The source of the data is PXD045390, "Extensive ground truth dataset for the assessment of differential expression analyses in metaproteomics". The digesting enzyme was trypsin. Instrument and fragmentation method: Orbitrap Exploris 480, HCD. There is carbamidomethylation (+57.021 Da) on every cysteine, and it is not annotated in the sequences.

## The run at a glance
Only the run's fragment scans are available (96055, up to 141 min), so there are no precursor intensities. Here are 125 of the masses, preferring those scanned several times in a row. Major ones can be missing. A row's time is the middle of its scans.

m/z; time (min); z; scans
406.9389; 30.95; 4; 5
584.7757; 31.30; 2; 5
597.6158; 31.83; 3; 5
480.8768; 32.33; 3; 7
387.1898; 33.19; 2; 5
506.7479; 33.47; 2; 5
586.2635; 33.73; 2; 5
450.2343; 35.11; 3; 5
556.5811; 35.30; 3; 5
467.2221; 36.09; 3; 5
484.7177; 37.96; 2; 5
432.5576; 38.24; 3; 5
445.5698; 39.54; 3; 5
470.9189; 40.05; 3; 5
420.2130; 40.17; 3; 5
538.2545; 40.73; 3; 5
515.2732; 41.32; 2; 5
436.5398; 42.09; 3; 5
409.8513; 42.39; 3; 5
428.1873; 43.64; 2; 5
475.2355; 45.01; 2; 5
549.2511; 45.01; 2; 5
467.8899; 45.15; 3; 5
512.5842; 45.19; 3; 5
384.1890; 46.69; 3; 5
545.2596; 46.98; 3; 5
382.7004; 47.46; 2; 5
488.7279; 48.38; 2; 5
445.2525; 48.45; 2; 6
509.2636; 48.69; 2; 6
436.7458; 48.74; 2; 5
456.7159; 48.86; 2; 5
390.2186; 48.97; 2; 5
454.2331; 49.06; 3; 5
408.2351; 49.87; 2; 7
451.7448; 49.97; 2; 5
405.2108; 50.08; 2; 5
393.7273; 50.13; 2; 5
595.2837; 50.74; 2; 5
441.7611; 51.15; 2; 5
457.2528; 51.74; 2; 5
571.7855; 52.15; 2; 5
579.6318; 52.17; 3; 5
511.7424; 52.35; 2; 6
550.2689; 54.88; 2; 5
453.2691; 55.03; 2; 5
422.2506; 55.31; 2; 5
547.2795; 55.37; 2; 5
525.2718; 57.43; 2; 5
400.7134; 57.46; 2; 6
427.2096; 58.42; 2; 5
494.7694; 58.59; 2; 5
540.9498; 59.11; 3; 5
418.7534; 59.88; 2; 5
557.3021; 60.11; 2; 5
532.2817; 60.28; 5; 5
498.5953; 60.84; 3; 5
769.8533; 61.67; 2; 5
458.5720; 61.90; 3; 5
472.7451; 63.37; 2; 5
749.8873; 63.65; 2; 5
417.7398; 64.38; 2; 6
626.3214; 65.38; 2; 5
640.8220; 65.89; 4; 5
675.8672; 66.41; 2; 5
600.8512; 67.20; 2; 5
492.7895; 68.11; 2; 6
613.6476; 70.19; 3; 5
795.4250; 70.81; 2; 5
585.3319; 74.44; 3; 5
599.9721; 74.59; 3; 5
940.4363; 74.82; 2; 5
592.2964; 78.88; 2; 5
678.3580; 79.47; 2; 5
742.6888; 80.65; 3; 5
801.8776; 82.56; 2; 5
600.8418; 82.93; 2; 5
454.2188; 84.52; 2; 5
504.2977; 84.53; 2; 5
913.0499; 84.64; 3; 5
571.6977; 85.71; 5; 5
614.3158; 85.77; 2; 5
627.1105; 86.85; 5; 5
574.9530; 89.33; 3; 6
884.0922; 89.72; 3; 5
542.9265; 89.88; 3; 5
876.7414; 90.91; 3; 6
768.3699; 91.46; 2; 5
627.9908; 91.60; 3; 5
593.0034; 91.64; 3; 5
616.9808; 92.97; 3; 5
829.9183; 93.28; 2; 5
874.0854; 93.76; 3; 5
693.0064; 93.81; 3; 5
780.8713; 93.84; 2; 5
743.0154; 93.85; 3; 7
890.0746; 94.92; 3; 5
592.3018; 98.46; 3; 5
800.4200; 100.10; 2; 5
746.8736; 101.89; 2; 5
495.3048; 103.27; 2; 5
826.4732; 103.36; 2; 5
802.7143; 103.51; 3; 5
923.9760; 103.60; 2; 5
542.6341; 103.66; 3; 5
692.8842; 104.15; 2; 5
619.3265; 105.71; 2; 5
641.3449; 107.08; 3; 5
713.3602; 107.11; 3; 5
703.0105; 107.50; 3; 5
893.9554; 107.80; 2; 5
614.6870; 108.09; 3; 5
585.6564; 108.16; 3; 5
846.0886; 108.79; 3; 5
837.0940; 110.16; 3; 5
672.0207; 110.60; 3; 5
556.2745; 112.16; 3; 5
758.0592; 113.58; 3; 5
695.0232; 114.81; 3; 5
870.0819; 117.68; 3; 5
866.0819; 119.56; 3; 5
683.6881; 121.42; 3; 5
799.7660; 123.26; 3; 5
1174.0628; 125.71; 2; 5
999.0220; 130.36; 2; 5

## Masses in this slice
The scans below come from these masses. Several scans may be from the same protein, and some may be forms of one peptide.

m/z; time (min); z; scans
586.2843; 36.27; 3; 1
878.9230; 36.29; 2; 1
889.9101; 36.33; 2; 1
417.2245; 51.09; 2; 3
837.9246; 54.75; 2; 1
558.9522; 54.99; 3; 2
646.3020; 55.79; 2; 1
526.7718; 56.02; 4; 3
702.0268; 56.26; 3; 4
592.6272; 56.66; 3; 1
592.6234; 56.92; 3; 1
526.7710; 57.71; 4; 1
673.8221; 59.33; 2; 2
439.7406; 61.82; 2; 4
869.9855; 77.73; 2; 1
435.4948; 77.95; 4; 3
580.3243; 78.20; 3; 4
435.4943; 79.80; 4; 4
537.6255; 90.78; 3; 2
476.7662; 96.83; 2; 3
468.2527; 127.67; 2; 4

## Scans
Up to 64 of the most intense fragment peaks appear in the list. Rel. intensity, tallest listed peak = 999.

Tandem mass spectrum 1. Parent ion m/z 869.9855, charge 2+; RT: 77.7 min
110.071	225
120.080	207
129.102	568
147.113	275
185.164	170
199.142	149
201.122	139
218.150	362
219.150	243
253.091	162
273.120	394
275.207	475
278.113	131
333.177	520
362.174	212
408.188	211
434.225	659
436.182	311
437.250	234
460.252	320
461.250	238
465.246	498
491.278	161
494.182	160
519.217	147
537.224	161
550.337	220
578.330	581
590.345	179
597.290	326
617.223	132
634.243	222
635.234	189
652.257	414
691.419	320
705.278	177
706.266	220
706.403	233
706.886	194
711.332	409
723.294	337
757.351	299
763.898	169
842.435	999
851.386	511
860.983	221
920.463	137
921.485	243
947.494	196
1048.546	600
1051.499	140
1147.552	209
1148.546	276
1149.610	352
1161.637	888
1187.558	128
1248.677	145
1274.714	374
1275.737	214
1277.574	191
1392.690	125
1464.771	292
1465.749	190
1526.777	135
Possible identities:
* VIDHLLTEIDVTDKK (firm, 99%)
Fragment annotation:
y1	147.113
y2	275.207
y4	491.278
y5	590.345
y8	947.494
y9	1048.546
y10	1161.637
y11	1274.714
y12(2+)	706.403
y13	1526.777
y13(2+)	763.898
b4	465.246
b5	578.330
b6	691.419
b8(2+)	461.250
b10	1149.610
b11	1248.677
b13	1464.771
y1-H2O	129.102
a2	185.164
a4	437.250
precursor-H2O(2+)	860.983
immonium H	110.071

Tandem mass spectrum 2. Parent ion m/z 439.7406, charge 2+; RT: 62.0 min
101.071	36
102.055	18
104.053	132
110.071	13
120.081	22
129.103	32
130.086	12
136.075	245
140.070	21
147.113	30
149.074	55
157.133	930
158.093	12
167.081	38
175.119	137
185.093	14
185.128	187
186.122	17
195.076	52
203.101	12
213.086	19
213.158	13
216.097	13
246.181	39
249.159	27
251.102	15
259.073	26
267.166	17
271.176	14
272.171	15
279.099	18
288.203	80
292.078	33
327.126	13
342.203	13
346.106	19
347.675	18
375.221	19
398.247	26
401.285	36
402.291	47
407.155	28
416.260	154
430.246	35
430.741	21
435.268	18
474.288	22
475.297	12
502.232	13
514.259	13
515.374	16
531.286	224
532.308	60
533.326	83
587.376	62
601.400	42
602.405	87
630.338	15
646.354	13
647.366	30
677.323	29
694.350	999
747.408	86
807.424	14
Possible identities:
* AIYDQLR (tentative, 50%)
* ALYDQIR (tentative, 50%)
Mass alone cannot separate the I and L versions.
Fragment annotation, assuming the first:
y1	175.119
y2	288.203
y3	416.260
y4	531.286
y5	694.350
y5(2+)	347.675
b2	185.128
y1-NH3	158.093
y2-NH3	271.176
y3-H2O	398.247
y4-NH3	514.259
y5-NH3	677.323
a2	157.133
int(YD-CO)	251.102
int(YD)	279.099
int(YDQ)	407.155
immonium Q	101.071
immonium Y	136.075

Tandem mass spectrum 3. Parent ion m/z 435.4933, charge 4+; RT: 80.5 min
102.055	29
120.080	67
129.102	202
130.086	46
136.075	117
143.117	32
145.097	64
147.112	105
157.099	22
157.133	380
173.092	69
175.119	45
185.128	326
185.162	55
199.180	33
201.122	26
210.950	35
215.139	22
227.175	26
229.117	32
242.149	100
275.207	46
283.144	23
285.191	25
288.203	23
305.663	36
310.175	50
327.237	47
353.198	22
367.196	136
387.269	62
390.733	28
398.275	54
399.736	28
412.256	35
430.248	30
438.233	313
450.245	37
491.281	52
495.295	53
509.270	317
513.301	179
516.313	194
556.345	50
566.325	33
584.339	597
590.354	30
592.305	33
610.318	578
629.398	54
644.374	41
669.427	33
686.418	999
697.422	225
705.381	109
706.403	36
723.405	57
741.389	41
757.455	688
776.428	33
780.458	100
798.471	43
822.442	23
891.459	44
The same neutral mass as scan 1, at another charge, but 3 min later. The peaks in common include that scan's y1, y2, y4, y5 and y12(2+).
Possible identities:
* VIDHLLTEIDVTDKK (good, 90%)
Fragment annotation:
y1	147.112
y2	275.207
y4	491.281
y5	590.354
y6	705.381
y6(2+)	353.198
y12(2+)	706.403
y1-H2O	129.102
y1-NH3	130.086
b3-H2O	310.175
a2	185.162
immonium E	102.055
Likely interfering peptide: KGVLDALTAAGYK, 3+, precursor 436.25. Ions: b3 285.191, y3 367.196, b4 398.275, y4 438.233, y5 509.270, b6 584.339, y6 610.318, y7 723.405, b8 798.471

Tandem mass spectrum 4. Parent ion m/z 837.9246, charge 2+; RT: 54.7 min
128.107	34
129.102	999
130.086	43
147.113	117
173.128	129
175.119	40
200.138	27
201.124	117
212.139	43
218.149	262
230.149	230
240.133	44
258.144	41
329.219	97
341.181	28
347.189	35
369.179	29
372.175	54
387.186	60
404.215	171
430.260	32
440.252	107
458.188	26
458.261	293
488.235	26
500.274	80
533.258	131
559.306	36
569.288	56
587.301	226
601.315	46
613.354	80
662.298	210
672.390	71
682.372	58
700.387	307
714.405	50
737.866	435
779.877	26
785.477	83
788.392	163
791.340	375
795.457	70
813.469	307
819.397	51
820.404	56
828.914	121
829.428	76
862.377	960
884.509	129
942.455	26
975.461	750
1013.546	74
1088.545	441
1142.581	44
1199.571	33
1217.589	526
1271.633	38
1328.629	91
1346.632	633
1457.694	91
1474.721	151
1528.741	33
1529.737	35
Possible identities:
* VTKEELLAEEEGEAK (firm, 99%)
Fragment annotation:
y1	147.113
y2	218.149
y3	347.189
y4	404.215
y5	533.258
y6	662.298
y7	791.340
y8	862.377
y9	975.461
y9(2+)	488.235
y10	1088.545
y11	1217.589
y12	1346.632
y13	1474.721
y13(2+)	737.866
y14(2+)	788.392
b2	201.124
b3	329.219
b4	458.261
b5	587.301
b6	700.387
b7	813.469
b8	884.509
b9	1013.546
b10	1142.581
b11	1271.633
b13	1457.694
b14	1528.741
y1-H2O	129.102
y1-NH3	130.086
y2-H2O	200.138
y4-NH3	387.186
y11-H2O	1199.571
y12-H2O	1328.629
y14-NH3(2+)	779.877
b4-H2O	440.252
b5-H2O	569.288
b6-H2O	682.372
b7-H2O	795.457
a2	173.128
a5	559.306
a6	672.390
a7	785.477
precursor-H2O(2+)	828.914
int(TK-H2O)	212.139
int(TK)	230.149
int(KE-H2O)	240.133
int(KE)	258.144
int(EEL)	372.175
int(KEEL)	500.274
b14+i	1529.737

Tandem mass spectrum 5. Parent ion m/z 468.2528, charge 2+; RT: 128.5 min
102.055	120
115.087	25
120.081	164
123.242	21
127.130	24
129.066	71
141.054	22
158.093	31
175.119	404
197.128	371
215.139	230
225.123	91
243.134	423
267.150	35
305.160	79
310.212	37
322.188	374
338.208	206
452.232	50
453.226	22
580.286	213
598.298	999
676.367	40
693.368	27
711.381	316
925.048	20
Possible identities:
* [Gln->pyro-Glu]-QILEFFR (good, 90%)
Fragment annotation:
y1	175.119
y2	322.188
y4	598.298
y5	711.381
b2	225.123
b3	338.208
y1-NH3	158.093
y2-NH3	305.160
y3-NH3	452.232
y4-H2O	580.286
y5-H2O	693.368
a2	197.128
a3	310.212
int(LE-CO)	215.139
int(LE)	243.134
immonium E	102.055
immonium F	120.081

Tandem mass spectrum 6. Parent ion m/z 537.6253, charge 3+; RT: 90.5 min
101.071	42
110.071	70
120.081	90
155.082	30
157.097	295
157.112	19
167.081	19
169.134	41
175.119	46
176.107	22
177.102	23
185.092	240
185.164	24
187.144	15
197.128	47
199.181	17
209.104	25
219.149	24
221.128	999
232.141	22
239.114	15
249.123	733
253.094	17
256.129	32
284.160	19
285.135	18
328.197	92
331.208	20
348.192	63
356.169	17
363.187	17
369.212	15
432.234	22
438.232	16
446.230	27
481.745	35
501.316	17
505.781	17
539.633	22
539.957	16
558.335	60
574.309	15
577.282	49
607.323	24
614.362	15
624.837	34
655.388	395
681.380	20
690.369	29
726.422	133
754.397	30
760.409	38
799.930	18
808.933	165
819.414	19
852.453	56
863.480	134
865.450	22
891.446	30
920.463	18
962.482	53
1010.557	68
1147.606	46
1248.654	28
Possible identities:
* VIDHLLTEIDVTDK (good, 90%)
Fragment annotation:
y3	363.187
y5	577.282
y6	690.369
y7	819.414
y8	920.463
b11(2+)	624.837
a2	185.164
immonium H	110.071
Likely interfering peptide: TFVPSPGTITHFHAPGGLGVR, 4+, precursor 537.79. Ions: y1 175.119, b2 249.123, y3 331.208, b3 348.192, y5 501.316, y6 558.335, y7 655.388, y8 726.422, y9 863.480, y10 1010.557, y11 1147.606, y12 1248.654

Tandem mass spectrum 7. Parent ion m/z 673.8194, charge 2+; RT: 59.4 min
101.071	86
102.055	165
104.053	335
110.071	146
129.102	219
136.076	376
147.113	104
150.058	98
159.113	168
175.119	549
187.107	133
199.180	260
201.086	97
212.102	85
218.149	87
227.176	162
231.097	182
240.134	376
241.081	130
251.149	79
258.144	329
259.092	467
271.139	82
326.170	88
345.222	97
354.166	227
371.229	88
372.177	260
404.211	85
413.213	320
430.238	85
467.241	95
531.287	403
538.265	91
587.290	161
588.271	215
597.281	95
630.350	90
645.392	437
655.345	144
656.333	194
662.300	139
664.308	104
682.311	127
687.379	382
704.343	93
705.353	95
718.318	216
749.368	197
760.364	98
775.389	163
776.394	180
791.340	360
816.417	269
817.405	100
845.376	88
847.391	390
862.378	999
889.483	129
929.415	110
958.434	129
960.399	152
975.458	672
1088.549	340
Against scan 4, this peptide measures about 328.21 Da lighter. The peaks in common include scan 4's y1, y2, y4, y6, y7, y8, y9 and y10. Shifted by that mass: that scan's b5 to 259.092 (b2 here), b6 to 372.177 (b3 here).
Possible identities:
* EELLAEEEGEAK (firm, 99%)
Fragment annotation:
y1	147.113
y2	218.149
y4	404.211
y6	662.300
y7	791.340
y8	862.378
y9	975.458
y10	1088.549
b2	259.092
b3	372.177
y1-H2O	129.102
y9-NH3	958.434
b2-H2O	241.081
b3-H2O	354.166
b4-H2O	467.241
a1	102.055
a2	231.097
Likely interfering peptide: HIDTASGYDNEEGVGEGIR, 3+, precursor 673.64. Ions: y1 175.119, b2 251.149, y3 345.222, y5 531.287, b5 538.265, b7 682.311, y7 687.379, y8 816.417, b8 845.376, b9 960.399

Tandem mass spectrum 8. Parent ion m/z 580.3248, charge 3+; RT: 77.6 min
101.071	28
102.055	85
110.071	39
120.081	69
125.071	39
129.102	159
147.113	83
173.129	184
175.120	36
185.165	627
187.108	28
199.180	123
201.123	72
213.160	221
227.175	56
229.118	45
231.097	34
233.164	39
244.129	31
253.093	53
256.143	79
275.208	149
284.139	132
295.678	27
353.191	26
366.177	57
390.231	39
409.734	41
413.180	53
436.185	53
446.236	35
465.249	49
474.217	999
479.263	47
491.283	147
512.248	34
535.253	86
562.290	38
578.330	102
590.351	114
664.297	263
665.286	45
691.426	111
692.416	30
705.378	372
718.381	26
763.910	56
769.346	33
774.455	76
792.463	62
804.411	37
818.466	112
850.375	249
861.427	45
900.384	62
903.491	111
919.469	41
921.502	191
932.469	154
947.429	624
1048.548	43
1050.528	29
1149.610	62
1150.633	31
The same neutral mass as scan 1, in a different charge state and at about the same time. Shared peaks include that scan's b5, b10, y1, y2, y4, y5, y9 and y13(2+).
Possible identities:
* VIDHLLTEIDVTDKK (firm, 99%)
Fragment annotation:
y1	147.113
y2	275.208
y3	390.231
y4	491.283
y5	590.351
y5(2+)	295.678
y6	705.378
y6(2+)	353.191
y7	818.466
y7(2+)	409.734
y9	1048.548
y13(2+)	763.910
b2	213.160
b4	465.249
b5	578.330
b7	792.463
b8	921.502
b10	1149.610
y1-H2O	129.102
y3-NH3(2+)	187.108
b7-H2O	774.455
b8-H2O	903.491
a2	185.165
int(IDH)	366.177
int(IDHL)	479.263
immonium E	102.055
immonium H	110.071
Likely interfering peptide: IVPWEVCEK, 2+, precursor 580.29. Ions: y3 436.185, y4 535.253, y5 664.297, y6 850.375, y7 947.429

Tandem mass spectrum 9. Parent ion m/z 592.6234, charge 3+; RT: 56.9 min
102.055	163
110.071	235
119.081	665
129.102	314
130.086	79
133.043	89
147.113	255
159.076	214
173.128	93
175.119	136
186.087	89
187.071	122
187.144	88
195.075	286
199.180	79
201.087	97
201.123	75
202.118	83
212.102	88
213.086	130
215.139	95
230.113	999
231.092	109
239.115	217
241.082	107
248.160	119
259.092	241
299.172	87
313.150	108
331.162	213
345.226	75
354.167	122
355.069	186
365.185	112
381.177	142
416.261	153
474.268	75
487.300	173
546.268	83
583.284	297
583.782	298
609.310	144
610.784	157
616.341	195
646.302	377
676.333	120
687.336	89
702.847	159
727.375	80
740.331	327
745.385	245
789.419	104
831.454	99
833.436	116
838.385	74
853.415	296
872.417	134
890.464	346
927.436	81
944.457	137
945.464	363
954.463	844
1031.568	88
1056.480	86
Relative to scan 7, the neutral mass is about 429.22 Da heavier. Shared peaks include scan 7's b2 and y1. Moved by the same mass: that scan's y4 to 833.436 (y8 here).
Possible identities:
* EELLAEEEGEAKAETK (firm, 99%)
Fragment annotation:
y1	147.113
y2	248.160
y8	833.436
y10(2+)	546.268
y11(2+)	610.784
y12(2+)	646.302
y13(2+)	702.847
b2	259.092
y1-H2O	129.102
y1-NH3	130.086
b2-H2O	241.082
b3-H2O	354.167
a1	102.055
Likely interfering peptide: TQTLMEVSM[Oxidation]K, 2+, precursor 592.29. Ions: b2 230.113, b3 331.162, y3 381.177, y6 740.331, y7 853.415, y8 954.463

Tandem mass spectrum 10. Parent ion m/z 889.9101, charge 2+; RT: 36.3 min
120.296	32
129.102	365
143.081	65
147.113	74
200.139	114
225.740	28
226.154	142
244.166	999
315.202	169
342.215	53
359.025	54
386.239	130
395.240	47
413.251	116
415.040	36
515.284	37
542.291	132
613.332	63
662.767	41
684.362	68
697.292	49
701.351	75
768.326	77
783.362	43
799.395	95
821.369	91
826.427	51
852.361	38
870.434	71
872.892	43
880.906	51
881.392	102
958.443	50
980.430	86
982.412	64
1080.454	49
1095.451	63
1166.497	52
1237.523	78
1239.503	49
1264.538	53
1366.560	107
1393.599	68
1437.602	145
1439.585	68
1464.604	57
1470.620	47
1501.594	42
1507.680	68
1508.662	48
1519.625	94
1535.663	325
Possible identities:
* AAAKAEAADAGEGEEAAPK plus a sodium ion in place of a proton (+21.982 Da), site not determined (good, 90%)
Fragment annotation:
y1	147.113
y2	244.166
y3	315.202
y4	386.239
y5	515.284
y7	701.351
y8	852.361
y10	980.430
y11	1095.451
y12	1166.497
y13	1237.523
y14	1366.560
y15	1437.602
y16(2+)	783.362
b2	143.081
b4	342.215
b5	413.251
b6	542.291
b7	613.332
b8	684.362
b9	799.395
b10	870.434
b14	1264.538
b15	1393.599
b15(2+)	697.292
b16	1464.604
b17	1535.663
b17(2+)	768.326
y1-H2O	129.102
y2-H2O	226.154
b5-H2O	395.240
precursor-H2O(2+)	880.906
precursor-NH3(2+)	881.392
int(AK)	200.139

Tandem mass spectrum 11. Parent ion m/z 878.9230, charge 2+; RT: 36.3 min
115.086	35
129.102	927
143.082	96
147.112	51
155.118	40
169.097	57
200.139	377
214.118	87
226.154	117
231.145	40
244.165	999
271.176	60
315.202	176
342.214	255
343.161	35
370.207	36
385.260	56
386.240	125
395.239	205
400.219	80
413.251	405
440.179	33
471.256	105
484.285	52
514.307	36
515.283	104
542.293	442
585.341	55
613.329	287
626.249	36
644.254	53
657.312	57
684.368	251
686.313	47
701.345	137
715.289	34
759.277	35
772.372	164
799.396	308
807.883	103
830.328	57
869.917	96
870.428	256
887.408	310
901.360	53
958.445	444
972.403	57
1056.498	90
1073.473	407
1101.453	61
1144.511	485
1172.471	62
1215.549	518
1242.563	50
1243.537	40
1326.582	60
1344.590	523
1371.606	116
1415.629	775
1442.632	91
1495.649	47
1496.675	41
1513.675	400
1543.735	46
Against scan 10, the neutral mass is about 21.97 Da lighter. Shared peaks include that scan's b9, b10, y1, y2, y3, y4, y5 and y7. Moved by the same mass, divided by the ion's charge: scan 10's b14 to 1242.563, b15 to 1371.606, b15(2+) to 686.313, b16 to 1442.632, b17 to 1513.675.
Possible identities:
* AAAKAEAADAGEGEEAAPK (firm, 99%)
Fragment annotation:
y1	147.112
y2	244.165
y3	315.202
y4	386.240
y5	515.283
y7	701.345
y9	887.408
y10	958.445
y11	1073.473
y12	1144.511
y13	1215.549
y14	1344.590
y15	1415.629
y16	1543.735
y16(2+)	772.372
y17(2+)	807.883
b2	143.082
b3	214.118
b4	342.214
b5	413.251
b6	542.293
b7	613.329
b8	684.368
b9	799.396
b10	870.428
b12	1056.498
b14	1242.563
b15	1371.606
b15(2+)	686.313
b16	1442.632
b17	1513.675
y1-H2O	129.102
y2-H2O	226.154
y14-H2O	1326.582
b5-H2O	395.239
b17-H2O	1495.649
a2	115.086
precursor-H2O(2+)	869.917
int(AP)	169.097
int(AK)	200.139
int(AAK)	271.176
int(AEAA)	343.161
int(AKAE)	400.219

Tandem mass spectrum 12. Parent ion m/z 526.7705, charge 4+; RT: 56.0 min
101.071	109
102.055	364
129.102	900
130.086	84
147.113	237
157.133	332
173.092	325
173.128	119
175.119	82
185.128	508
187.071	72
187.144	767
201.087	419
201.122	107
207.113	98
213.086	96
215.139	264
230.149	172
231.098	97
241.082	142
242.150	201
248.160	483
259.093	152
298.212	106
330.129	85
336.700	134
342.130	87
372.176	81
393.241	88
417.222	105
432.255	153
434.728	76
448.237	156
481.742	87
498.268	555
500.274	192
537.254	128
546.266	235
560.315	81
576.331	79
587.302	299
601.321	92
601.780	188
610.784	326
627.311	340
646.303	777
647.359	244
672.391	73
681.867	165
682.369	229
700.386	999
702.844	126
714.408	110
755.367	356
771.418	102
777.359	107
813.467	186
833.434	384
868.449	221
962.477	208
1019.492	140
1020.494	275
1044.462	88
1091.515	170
Against scan 9, this peptide measures about 328.20 Da heavier. Shared peaks include scan 9's y1, y2, y8, y10(2+), y11(2+), y12(2+) and y13(2+). Shifted by that mass: that scan's b2 to 587.302 (b5 here).
Possible identities:
* VTKEELLAEEEGEAKAETK (firm, 99%)
Fragment annotation:
y1	147.113
y2	248.160
y4	448.237
y5	576.331
y8	833.434
y8(2+)	417.222
y9	962.477
y9(2+)	481.742
y10	1091.515
y10(2+)	546.266
y11(2+)	610.784
y12(2+)	646.303
y13(2+)	702.844
b2	201.122
b5	587.302
b6	700.386
b7	813.467
y1-H2O	129.102
y1-NH3	130.086
y2-H2O	230.149
y10-H2O(2+)	537.254
y11-H2O(2+)	601.780
b6-H2O	682.369
b9-H2O(2+)	498.268
b11-H2O(2+)	627.311
a2	173.128
a6	672.391
int(LA-CO)	157.133
int(AE-CO)	173.092
int(LA)	185.128
int(EG)	187.071
int(AE)	201.087
int(ET-H2O)	213.086
int(ET)	231.098
int(EE-H2O)	241.082
int(EE)	259.093
int(LLA)	298.212
int(AEE)	330.129
int(EEL)	372.176
int(KEEL)	500.274
immonium E	102.055

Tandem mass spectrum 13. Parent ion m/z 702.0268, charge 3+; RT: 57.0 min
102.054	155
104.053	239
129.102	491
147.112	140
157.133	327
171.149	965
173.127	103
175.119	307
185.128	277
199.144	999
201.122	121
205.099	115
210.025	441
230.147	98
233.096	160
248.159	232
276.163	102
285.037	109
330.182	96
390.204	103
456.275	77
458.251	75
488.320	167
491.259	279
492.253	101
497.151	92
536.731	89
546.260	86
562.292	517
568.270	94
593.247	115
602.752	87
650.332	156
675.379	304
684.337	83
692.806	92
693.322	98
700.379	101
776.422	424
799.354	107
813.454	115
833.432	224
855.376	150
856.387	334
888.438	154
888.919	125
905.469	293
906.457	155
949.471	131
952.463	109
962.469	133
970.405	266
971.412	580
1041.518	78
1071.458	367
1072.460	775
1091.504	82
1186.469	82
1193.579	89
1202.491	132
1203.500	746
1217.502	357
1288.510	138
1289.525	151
Same neutral mass as scan 12, at another charge. Recurring here: that scan's b6, b7, y1, y2, y8, y9, y10 and y10(2+).
Possible identities:
* VTKEELLAEEEGEAKAETK (good, 90%)
Fragment annotation:
y1	147.112
y2	248.159
y7	776.422
y8	833.432
y9	962.469
y10	1091.504
y10(2+)	546.260
y16(2+)	888.438
y17(2+)	952.463
b2	201.122
b4	458.251
b6	700.379
b7	813.454
y1-H2O	129.102
y2-H2O	230.147
a2	173.127
immonium E	102.054
Likely interfering peptide: VVMTDGTEYETR, 2+, precursor 700.82. Ions: y1 175.119, b2 199.144, y2 276.163, b3 330.182, y4 568.270, y7 855.376, y8 970.405, y9 1071.458, y10 1202.491

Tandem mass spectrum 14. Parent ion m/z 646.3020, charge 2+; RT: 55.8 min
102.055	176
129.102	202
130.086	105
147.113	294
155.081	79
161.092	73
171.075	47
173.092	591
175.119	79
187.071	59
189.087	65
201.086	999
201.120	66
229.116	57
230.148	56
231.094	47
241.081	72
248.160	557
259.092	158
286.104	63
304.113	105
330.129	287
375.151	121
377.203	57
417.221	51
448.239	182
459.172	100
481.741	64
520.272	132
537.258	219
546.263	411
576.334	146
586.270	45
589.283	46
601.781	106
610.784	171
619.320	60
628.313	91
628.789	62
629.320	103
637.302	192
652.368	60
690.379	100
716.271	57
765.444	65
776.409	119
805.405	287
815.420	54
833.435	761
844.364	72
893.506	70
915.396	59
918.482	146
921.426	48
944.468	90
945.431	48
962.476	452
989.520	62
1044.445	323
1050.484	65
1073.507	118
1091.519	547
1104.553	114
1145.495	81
Compared with scan 9, the neutral mass is about 484.26 Da lighter. The peaks in common include scan 9's y1, y2, y8, y10(2+) and y11(2+).
Possible identities:
* AEEEGEAKAETK (firm, 99%)
Fragment annotation:
y1	147.113
y2	248.160
y3	377.203
y4	448.239
y5	576.334
y7	776.409
y8	833.435
y8(2+)	417.221
y9	962.476
y9(2+)	481.741
y10	1091.519
y10(2+)	546.263
y11(2+)	610.784
b2	201.086
b3	330.129
b4	459.172
b7	716.271
b8	844.364
b9	915.396
b10	1044.445
b11	1145.495
y1-H2O	129.102
y1-NH3	130.086
y2-H2O	230.148
y8-H2O	815.420
y9-H2O	944.468
y10-H2O	1073.507
y10-H2O(2+)	537.258
y11-H2O(2+)	601.781
a2	173.092
precursor-H2O(2+)	637.302
int(EG)	187.071
int(EE-H2O)	241.081
int(EE)	259.092
immonium E	102.055

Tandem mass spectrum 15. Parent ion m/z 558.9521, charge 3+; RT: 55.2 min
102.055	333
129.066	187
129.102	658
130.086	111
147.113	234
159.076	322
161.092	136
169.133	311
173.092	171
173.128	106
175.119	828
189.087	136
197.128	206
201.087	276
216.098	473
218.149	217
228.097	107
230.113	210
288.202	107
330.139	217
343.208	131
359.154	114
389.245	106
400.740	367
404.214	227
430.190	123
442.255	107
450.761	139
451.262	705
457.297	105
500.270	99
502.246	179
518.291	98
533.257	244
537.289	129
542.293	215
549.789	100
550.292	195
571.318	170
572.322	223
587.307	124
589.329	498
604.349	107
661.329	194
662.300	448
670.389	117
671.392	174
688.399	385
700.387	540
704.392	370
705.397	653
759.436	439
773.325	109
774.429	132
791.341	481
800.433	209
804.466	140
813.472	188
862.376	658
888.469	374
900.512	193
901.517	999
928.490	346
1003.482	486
The same neutral mass as scan 4, at another charge and at about the same time. The peaks in common include that scan's b7, y1, y2, y4, y5, y6, y7 and y8.
Possible identities:
* VTKEELLAEEEGEAK (firm, 99%)
Fragment annotation:
y1	147.113
y2	218.149
y4	404.214
y5	533.257
y6	662.300
y7	791.341
y8	862.376
b5	587.307
b6	700.387
b7	813.472
y1-H2O	129.102
y1-NH3	130.086
y7-H2O	773.325
a2	173.128
int(KEEL)	500.270
immonium E	102.055

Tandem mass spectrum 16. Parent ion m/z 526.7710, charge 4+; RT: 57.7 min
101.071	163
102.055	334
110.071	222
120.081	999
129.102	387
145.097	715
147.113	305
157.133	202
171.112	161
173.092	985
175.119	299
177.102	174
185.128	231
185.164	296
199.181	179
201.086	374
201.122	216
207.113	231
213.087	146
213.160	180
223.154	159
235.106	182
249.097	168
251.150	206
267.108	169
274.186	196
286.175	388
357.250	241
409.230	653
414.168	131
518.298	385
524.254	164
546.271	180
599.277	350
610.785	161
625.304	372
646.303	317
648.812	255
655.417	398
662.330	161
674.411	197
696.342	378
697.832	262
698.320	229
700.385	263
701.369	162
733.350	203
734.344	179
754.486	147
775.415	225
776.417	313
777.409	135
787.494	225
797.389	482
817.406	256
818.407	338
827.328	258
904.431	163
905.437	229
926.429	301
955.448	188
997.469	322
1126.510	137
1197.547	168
Same precursor as scan 12, but 2 min later. The peaks in common include scan 12's b2, b6, y1, y11(2+) and y12(2+).
Possible identities:
* VTKEELLAEEEGEAKAETK (good, 90%)
Fragment annotation:
y1	147.113
y7	776.417
y11(2+)	610.785
y12(2+)	646.303
b2	201.122
b6	700.385
y1-H2O	129.102
immonium E	102.055

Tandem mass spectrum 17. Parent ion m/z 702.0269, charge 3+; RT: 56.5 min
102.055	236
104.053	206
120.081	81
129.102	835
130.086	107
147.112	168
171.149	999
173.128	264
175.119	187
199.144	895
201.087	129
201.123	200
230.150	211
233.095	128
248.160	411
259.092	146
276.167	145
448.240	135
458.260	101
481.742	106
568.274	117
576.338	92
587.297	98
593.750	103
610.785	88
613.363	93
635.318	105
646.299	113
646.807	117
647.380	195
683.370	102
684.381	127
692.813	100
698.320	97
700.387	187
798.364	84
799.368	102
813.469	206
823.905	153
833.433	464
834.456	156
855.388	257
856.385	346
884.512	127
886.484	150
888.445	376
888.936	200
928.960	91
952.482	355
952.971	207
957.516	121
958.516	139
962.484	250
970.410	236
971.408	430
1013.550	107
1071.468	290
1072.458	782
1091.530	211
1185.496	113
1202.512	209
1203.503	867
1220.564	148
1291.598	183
The same precursor as scan 13 and at about the same time. The peaks in common include scan 13's b4, b6, b7, y1, y2, y8, y9 and y17(2+).
Possible identities:
* VTKEELLAEEEGEAKAETK (firm, 99%)
Fragment annotation:
y1	147.112
y2	248.160
y4	448.240
y5	576.338
y6	647.380
y8	833.433
y9	962.484
y9(2+)	481.742
y10	1091.530
y11	1220.564
y11(2+)	610.785
y12	1291.598
y12(2+)	646.299
y15(2+)	823.905
y17(2+)	952.482
y17(3+)	635.318
b2	201.123
b4	458.260
b5	587.297
b6	700.387
b7	813.469
b8	884.512
b9	1013.550
b17(2+)	928.960
y1-H2O	129.102
y1-NH3	130.086
y2-H2O	230.150
a2	173.128
immonium E	102.055
Likely interfering peptide: VVMTDGTEYETR, 2+, precursor 700.82. Ions: y1 175.119, b2 199.144, y2 276.167, y4 568.274, y6 798.364, y7 855.388, y8 970.410

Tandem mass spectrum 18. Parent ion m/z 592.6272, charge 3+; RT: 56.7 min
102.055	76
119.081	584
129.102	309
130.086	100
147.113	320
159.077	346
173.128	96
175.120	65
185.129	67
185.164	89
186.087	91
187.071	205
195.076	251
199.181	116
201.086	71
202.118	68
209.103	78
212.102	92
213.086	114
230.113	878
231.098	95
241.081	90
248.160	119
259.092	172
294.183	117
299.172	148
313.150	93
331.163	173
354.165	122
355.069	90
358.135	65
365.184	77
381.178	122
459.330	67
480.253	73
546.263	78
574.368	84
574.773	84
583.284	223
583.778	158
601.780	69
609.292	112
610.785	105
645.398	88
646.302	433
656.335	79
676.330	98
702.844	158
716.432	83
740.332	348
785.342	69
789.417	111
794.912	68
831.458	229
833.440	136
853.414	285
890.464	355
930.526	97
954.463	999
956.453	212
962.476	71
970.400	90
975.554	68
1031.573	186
Same precursor as scan 9 and at about the same time. The peaks in common include that scan's b2, y1, y2, y8, y10(2+), y11(2+), y12(2+) and y13(2+).
Possible identities:
* EELLAEEEGEAKAETK (good, 90%)
Fragment annotation:
y1	147.113
y2	248.160
y8	833.440
y9	962.476
y10(2+)	546.263
y11(2+)	610.785
y12(2+)	646.302
y13(2+)	702.844
b2	259.092
y1-H2O	129.102
y1-NH3	130.086
y11-H2O(2+)	601.780
b2-H2O	241.081
b3-H2O	354.165
a1	102.055
a2	231.098
Likely interfering peptide: TQTLMEVSM[Oxidation]K, 2+, precursor 592.29. Ions: b2 230.113, b3 331.163, y3 381.178, y5 609.292, y6 740.332, y7 853.414, y8 954.463

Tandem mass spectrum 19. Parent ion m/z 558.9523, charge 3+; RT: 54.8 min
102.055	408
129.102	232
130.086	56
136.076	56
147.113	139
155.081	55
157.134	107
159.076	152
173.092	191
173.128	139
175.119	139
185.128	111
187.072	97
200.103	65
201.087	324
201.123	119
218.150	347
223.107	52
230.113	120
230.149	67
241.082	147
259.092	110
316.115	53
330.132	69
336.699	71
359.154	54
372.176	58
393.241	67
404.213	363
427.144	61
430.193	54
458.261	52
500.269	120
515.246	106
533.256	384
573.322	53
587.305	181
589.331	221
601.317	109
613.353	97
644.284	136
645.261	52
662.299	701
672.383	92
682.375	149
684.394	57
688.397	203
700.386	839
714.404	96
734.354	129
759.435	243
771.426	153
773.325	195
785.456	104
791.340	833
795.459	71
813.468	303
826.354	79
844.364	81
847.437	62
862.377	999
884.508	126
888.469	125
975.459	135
Same neutral mass as scan 4, in a different charge state and at about the same time. Shared peaks include that scan's y1, y2, y4, y5, y6, y7, y8 and y9.
Possible identities:
* VTKEELLAEEEGEAK (firm, 99%)
Fragment annotation:
y1	147.113
y2	218.150
y4	404.213
y5	533.256
y6	662.299
y7	791.340
y8	862.377
y9	975.459
b2	201.123
b4	458.261
b5	587.305
b6	700.386
b7	813.468
b8	884.508
y1-H2O	129.102
y1-NH3	130.086
y5-H2O	515.246
y6-H2O	644.284
y7-H2O	773.325
y8-H2O	844.364
b6-H2O	682.375
b7-H2O	795.459
a2	173.128
int(LA-CO)	157.134
int(EG-CO)	159.076
int(AE-CO)	173.092
int(LA)	185.128
int(EG)	187.072
int(AE)	201.087
int(TK)	230.149
int(EE-H2O)	241.082
int(EE)	259.092
int(EEG)	316.115
int(AEE)	330.132
int(EEL)	372.176
int(KEEL)	500.269
immonium E	102.055

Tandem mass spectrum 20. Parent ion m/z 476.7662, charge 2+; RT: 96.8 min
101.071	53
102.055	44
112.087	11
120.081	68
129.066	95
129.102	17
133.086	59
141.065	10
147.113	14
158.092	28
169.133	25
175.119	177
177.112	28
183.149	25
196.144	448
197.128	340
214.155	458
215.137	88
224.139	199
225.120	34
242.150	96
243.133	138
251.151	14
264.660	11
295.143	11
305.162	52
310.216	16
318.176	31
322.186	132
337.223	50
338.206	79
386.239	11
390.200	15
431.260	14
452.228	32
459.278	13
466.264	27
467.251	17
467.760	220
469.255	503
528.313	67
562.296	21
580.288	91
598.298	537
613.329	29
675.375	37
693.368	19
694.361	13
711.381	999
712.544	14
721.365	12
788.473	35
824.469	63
Compared with scan 5, this peptide measures about 17.03 Da heavier. The peaks in common include that scan's y1, y2, y4 and y5. Shifted by that mass: that scan's b2 to 242.150.
Possible identities:
* QILEFFR (firm, 99%)
Fragment annotation:
y1	175.119
y2	322.186
y3	469.255
y4	598.298
y5	711.381
y6	824.469
b2	242.150
y1-NH3	158.092
y2-NH3	305.162
y3-NH3	452.228
y4-H2O	580.288
y5-H2O	693.368
y5-NH3	694.361
b2-H2O	224.139
b3-H2O	337.223
b3-NH3	338.206
b4-H2O	466.264
b4-NH3	467.251
b5-H2O	613.329
a1	101.071
a2	214.155
precursor-H2O(2+)	467.760
int(LE-CO)	215.137
int(LE)	243.133
int(FF)	295.143
int(LEF)	390.200
immonium E	102.055
immonium R-NH3	112.087
immonium F	120.081
Likely interfering peptide: LHPDVLLLPIGNK, 3+, precursor 476.96. Ions: y1 147.113, b2 251.151, y3 318.176, y4 431.260, y5 528.313, b5 562.296

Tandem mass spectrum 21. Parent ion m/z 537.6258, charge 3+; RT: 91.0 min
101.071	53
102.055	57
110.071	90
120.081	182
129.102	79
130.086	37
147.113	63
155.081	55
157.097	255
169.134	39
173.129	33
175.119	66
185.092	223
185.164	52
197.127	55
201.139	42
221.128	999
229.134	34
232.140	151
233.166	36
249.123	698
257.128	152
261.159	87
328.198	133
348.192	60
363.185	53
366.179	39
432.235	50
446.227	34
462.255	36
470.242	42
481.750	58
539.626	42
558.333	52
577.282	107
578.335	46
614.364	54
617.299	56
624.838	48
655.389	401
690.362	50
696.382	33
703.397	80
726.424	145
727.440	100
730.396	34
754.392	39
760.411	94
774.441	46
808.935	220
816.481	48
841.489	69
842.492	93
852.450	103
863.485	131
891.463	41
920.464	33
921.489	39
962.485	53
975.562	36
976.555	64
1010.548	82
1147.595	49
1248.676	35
The same precursor as scan 6 and at about the same time. Shared peaks include that scan's b11(2+), y3, y5, y6 and y8.
Possible identities:
* VIDHLLTEIDVTDK (good, 90%)
Fragment annotation:
y1	147.113
y3	363.185
y4	462.255
y5	577.282
y6	690.362
y8	920.464
b5	578.335
b8	921.489
b11	1248.676
b11(2+)	624.838
y1-H2O	129.102
y1-NH3	130.086
b7-H2O	774.441
a2	185.164
immonium E	102.055
immonium H	110.071
Likely interfering peptide: TFVPSPGTITHFHAPGGLGVR, 4+, precursor 537.79. Ions: y1 175.119, b2 249.123, b3 348.192, y6 558.333, y7 655.389, y8 726.424, y9 863.485, y10 1010.548

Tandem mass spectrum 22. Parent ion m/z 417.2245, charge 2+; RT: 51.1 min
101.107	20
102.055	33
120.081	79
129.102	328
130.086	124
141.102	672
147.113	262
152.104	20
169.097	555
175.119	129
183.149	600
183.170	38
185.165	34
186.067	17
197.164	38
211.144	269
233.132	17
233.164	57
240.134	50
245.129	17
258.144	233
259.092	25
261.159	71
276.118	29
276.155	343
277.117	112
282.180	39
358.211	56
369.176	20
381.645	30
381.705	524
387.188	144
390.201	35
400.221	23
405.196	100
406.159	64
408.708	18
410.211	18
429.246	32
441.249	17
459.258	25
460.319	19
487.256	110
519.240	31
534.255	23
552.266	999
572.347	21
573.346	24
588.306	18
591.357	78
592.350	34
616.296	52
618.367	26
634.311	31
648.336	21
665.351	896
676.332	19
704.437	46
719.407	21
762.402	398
Possible identities:
* APIFEEK (firm, 99%)
Fragment annotation:
y1	147.113
y2	276.155
y3	405.196
y4	552.266
y5	665.351
y6	762.402
y6(2+)	381.705
b2	169.097
b3	282.180
b4	429.246
y1-H2O	129.102
y1-NH3	130.086
y2-H2O	258.144
y3-H2O	387.188
y4-H2O	534.255
a2	141.102
precursor-NH3(2+)	408.708
int(PI-CO)	183.149
int(PI)	211.144
int(IF-CO)	233.164
int(EE)	259.092
int(IF)	261.159
int(FE)	277.117
int(PIF)	358.211
int(IFE)	390.201
int(FEE)	406.159
int(PIFE)	487.256
int(IFEE)	519.240
int(PIFEE)	616.296
immonium K	101.107
immonium E	102.055
immonium F	120.081

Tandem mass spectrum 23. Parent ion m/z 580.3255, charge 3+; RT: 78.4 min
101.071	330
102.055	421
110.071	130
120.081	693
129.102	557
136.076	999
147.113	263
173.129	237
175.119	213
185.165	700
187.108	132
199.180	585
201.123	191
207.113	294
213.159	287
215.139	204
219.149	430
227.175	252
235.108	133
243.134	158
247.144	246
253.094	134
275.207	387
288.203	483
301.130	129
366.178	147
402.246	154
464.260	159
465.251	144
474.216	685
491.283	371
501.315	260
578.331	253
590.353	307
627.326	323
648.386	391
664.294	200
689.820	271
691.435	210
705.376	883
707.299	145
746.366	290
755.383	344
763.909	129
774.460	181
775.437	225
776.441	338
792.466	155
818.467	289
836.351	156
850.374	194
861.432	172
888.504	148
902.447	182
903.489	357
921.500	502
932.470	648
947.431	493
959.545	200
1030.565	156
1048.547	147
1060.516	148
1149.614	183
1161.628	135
Same neutral mass as scan 1, in a different charge state. Recurring here: that scan's b10, y1, y2, y4, y5, y9, y10 and y13(2+).
Possible identities:
* VIDHLLTEIDVTDKK (firm, 99%)
Fragment annotation:
y1	147.113
y2	275.207
y4	491.283
y5	590.353
y6	705.376
y7	818.467
y9	1048.547
y10	1161.628
y13(2+)	763.909
b2	213.159
b4	465.251
b5	578.331
b7	792.466
b8	921.500
b10	1149.614
y1-H2O	129.102
y3-NH3(2+)	187.108
y13-NH3(2+)	755.383
b7-H2O	774.460
b8-H2O	903.489
a2	185.165
int(IDH)	366.178
immonium E	102.055
immonium H	110.071
Likely interfering peptide: YHFTSAEQQFVNLR, 3+, precursor 580.62. Ions: y1 175.119, y2 288.203, b2 301.130, y3 402.246, y4 501.315, y5 648.386, y6 776.441

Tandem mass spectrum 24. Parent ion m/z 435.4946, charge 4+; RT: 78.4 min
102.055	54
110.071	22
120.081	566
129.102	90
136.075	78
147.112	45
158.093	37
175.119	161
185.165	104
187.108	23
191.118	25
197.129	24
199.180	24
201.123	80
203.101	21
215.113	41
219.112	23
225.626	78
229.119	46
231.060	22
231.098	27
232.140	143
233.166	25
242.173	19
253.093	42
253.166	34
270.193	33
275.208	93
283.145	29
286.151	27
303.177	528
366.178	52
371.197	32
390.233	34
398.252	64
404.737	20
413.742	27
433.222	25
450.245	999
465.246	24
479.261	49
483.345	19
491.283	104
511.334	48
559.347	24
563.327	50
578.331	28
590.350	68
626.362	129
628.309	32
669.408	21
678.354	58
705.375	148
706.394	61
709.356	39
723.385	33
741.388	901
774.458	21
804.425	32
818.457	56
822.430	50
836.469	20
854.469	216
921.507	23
Same neutral mass as scan 8, in a different charge state. Shared peaks include that scan's b8, y1, y2, y3, y4, y5, y6 and y7.
Possible identities:
* VIDHLLTEIDVTDKK (good, 90%)
Fragment annotation:
y1	147.112
y2	275.208
y3	390.233
y4	491.283
y5	590.350
y6	705.375
y7	818.457
y12(2+)	706.394
b4	465.246
b5	578.331
b8	921.507
y1-H2O	129.102
y3-NH3(2+)	187.108
b7-H2O	774.458
a2	185.165
immonium E	102.055
immonium H	110.071
Likely interfering peptide: LRQLDDIFAGR, 3+, precursor 435.24. Ions: y1 175.119, y2 232.140, b2 270.193, y3 303.177, b3 398.252, y4 450.245, b4 511.334, y5 563.327, b5 626.362, y6 678.354, b6 741.388, b7 854.469

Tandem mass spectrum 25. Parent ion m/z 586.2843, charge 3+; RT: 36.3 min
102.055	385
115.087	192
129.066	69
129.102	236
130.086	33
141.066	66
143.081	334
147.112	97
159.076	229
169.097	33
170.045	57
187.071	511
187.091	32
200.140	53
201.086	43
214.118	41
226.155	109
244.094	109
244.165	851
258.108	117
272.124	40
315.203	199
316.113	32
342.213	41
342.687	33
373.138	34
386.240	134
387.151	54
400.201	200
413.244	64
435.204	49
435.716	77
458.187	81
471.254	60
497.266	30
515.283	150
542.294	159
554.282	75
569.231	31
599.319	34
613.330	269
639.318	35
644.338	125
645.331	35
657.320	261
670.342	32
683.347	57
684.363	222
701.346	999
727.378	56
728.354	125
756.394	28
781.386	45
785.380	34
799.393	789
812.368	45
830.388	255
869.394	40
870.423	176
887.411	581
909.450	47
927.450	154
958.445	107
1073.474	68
The same neutral mass as scan 11, at another charge and at about the same time. The peaks in common include scan 11's y2, y3, y4, y5, y7, y9, y10 and y11.
Possible identities:
* AAAKAEAADAGEGEEAAPK (firm, 99%)
Fragment annotation:
y1	147.112
y2	244.165
y3	315.203
y4	386.240
y5	515.283
y7	701.346
y8	830.388
y9	887.411
y10	958.445
y11	1073.474
b2	143.081
b3	214.118
b4	342.213
b6	542.294
b7	613.330
b8	684.363
b8(2+)	342.687
b9	799.393
b9(2+)	400.201
b10	870.423
b10(2+)	435.716
b11	927.450
y1-H2O	129.102
y1-NH3	130.086
y2-H2O	226.155
y5-H2O	497.266
y8-H2O	812.368
y9-H2O	869.394
y9-H2O(2+)	435.204
b9-H2O	781.386
b11-H2O	909.450
a2	115.087
int(AG)	129.066
int(AD-CO)	159.076
int(AP)	169.097
int(AD)	187.071
int(AK)	200.140
int(AE)	201.086
int(DAG)	244.094
int(AAD)	258.108
int(AEA)	272.124
int(EGE)	316.113
int(EAAD)	387.151
immonium E	102.055

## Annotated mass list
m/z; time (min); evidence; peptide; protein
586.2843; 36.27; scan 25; AAAKAEAADAGEGEEAAPK; tig
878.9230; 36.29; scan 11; AAAKAEAADAGEGEEAAPK; tig
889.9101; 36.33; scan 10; AAAKAEAADAGEGEEAAPK plus a sodium ion in place of a proton (+21.982 Da), site not determined; tig
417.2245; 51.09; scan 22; APIFEEK; tig
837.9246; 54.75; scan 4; VTKEELLAEEEGEAK; tig
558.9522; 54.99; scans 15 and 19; VTKEELLAEEEGEAK; tig
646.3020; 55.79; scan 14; AEEEGEAKAETK; tig
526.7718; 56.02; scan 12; VTKEELLAEEEGEAKAETK; tig
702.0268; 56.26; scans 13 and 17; VTKEELLAEEEGEAKAETK; tig
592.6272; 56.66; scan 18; EELLAEEEGEAKAETK; tig
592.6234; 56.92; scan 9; EELLAEEEGEAKAETK; tig
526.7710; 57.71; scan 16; VTKEELLAEEEGEAKAETK; tig
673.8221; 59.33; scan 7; EELLAEEEGEAK; tig
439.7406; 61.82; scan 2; AIYDQLR (I or L uncertain); tig
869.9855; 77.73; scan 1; VIDHLLTEIDVTDKK; tig
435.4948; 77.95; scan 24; VIDHLLTEIDVTDKK; tig
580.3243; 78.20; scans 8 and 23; VIDHLLTEIDVTDKK; tig
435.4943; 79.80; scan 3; VIDHLLTEIDVTDKK; tig
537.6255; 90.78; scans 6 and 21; VIDHLLTEIDVTDK; tig
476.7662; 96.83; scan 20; QILEFFR; tig
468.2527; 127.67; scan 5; [Gln->pyro-Glu]-QILEFFR; tig

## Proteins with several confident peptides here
- Scans 1, 2, 3, 4, 5, 6, 7, 8, 9, 10, 11, 12, 13, 14, 15, 16, 17, 18, 19, 20, 21, 22, 23, 24 and 25: 11 peptides of Trigger factor (tig, Q1MHK9, Rhizobium johnstonii). These scans cover residues 382-388, 396-402, 413-453 and 461-479 of its 494 residues.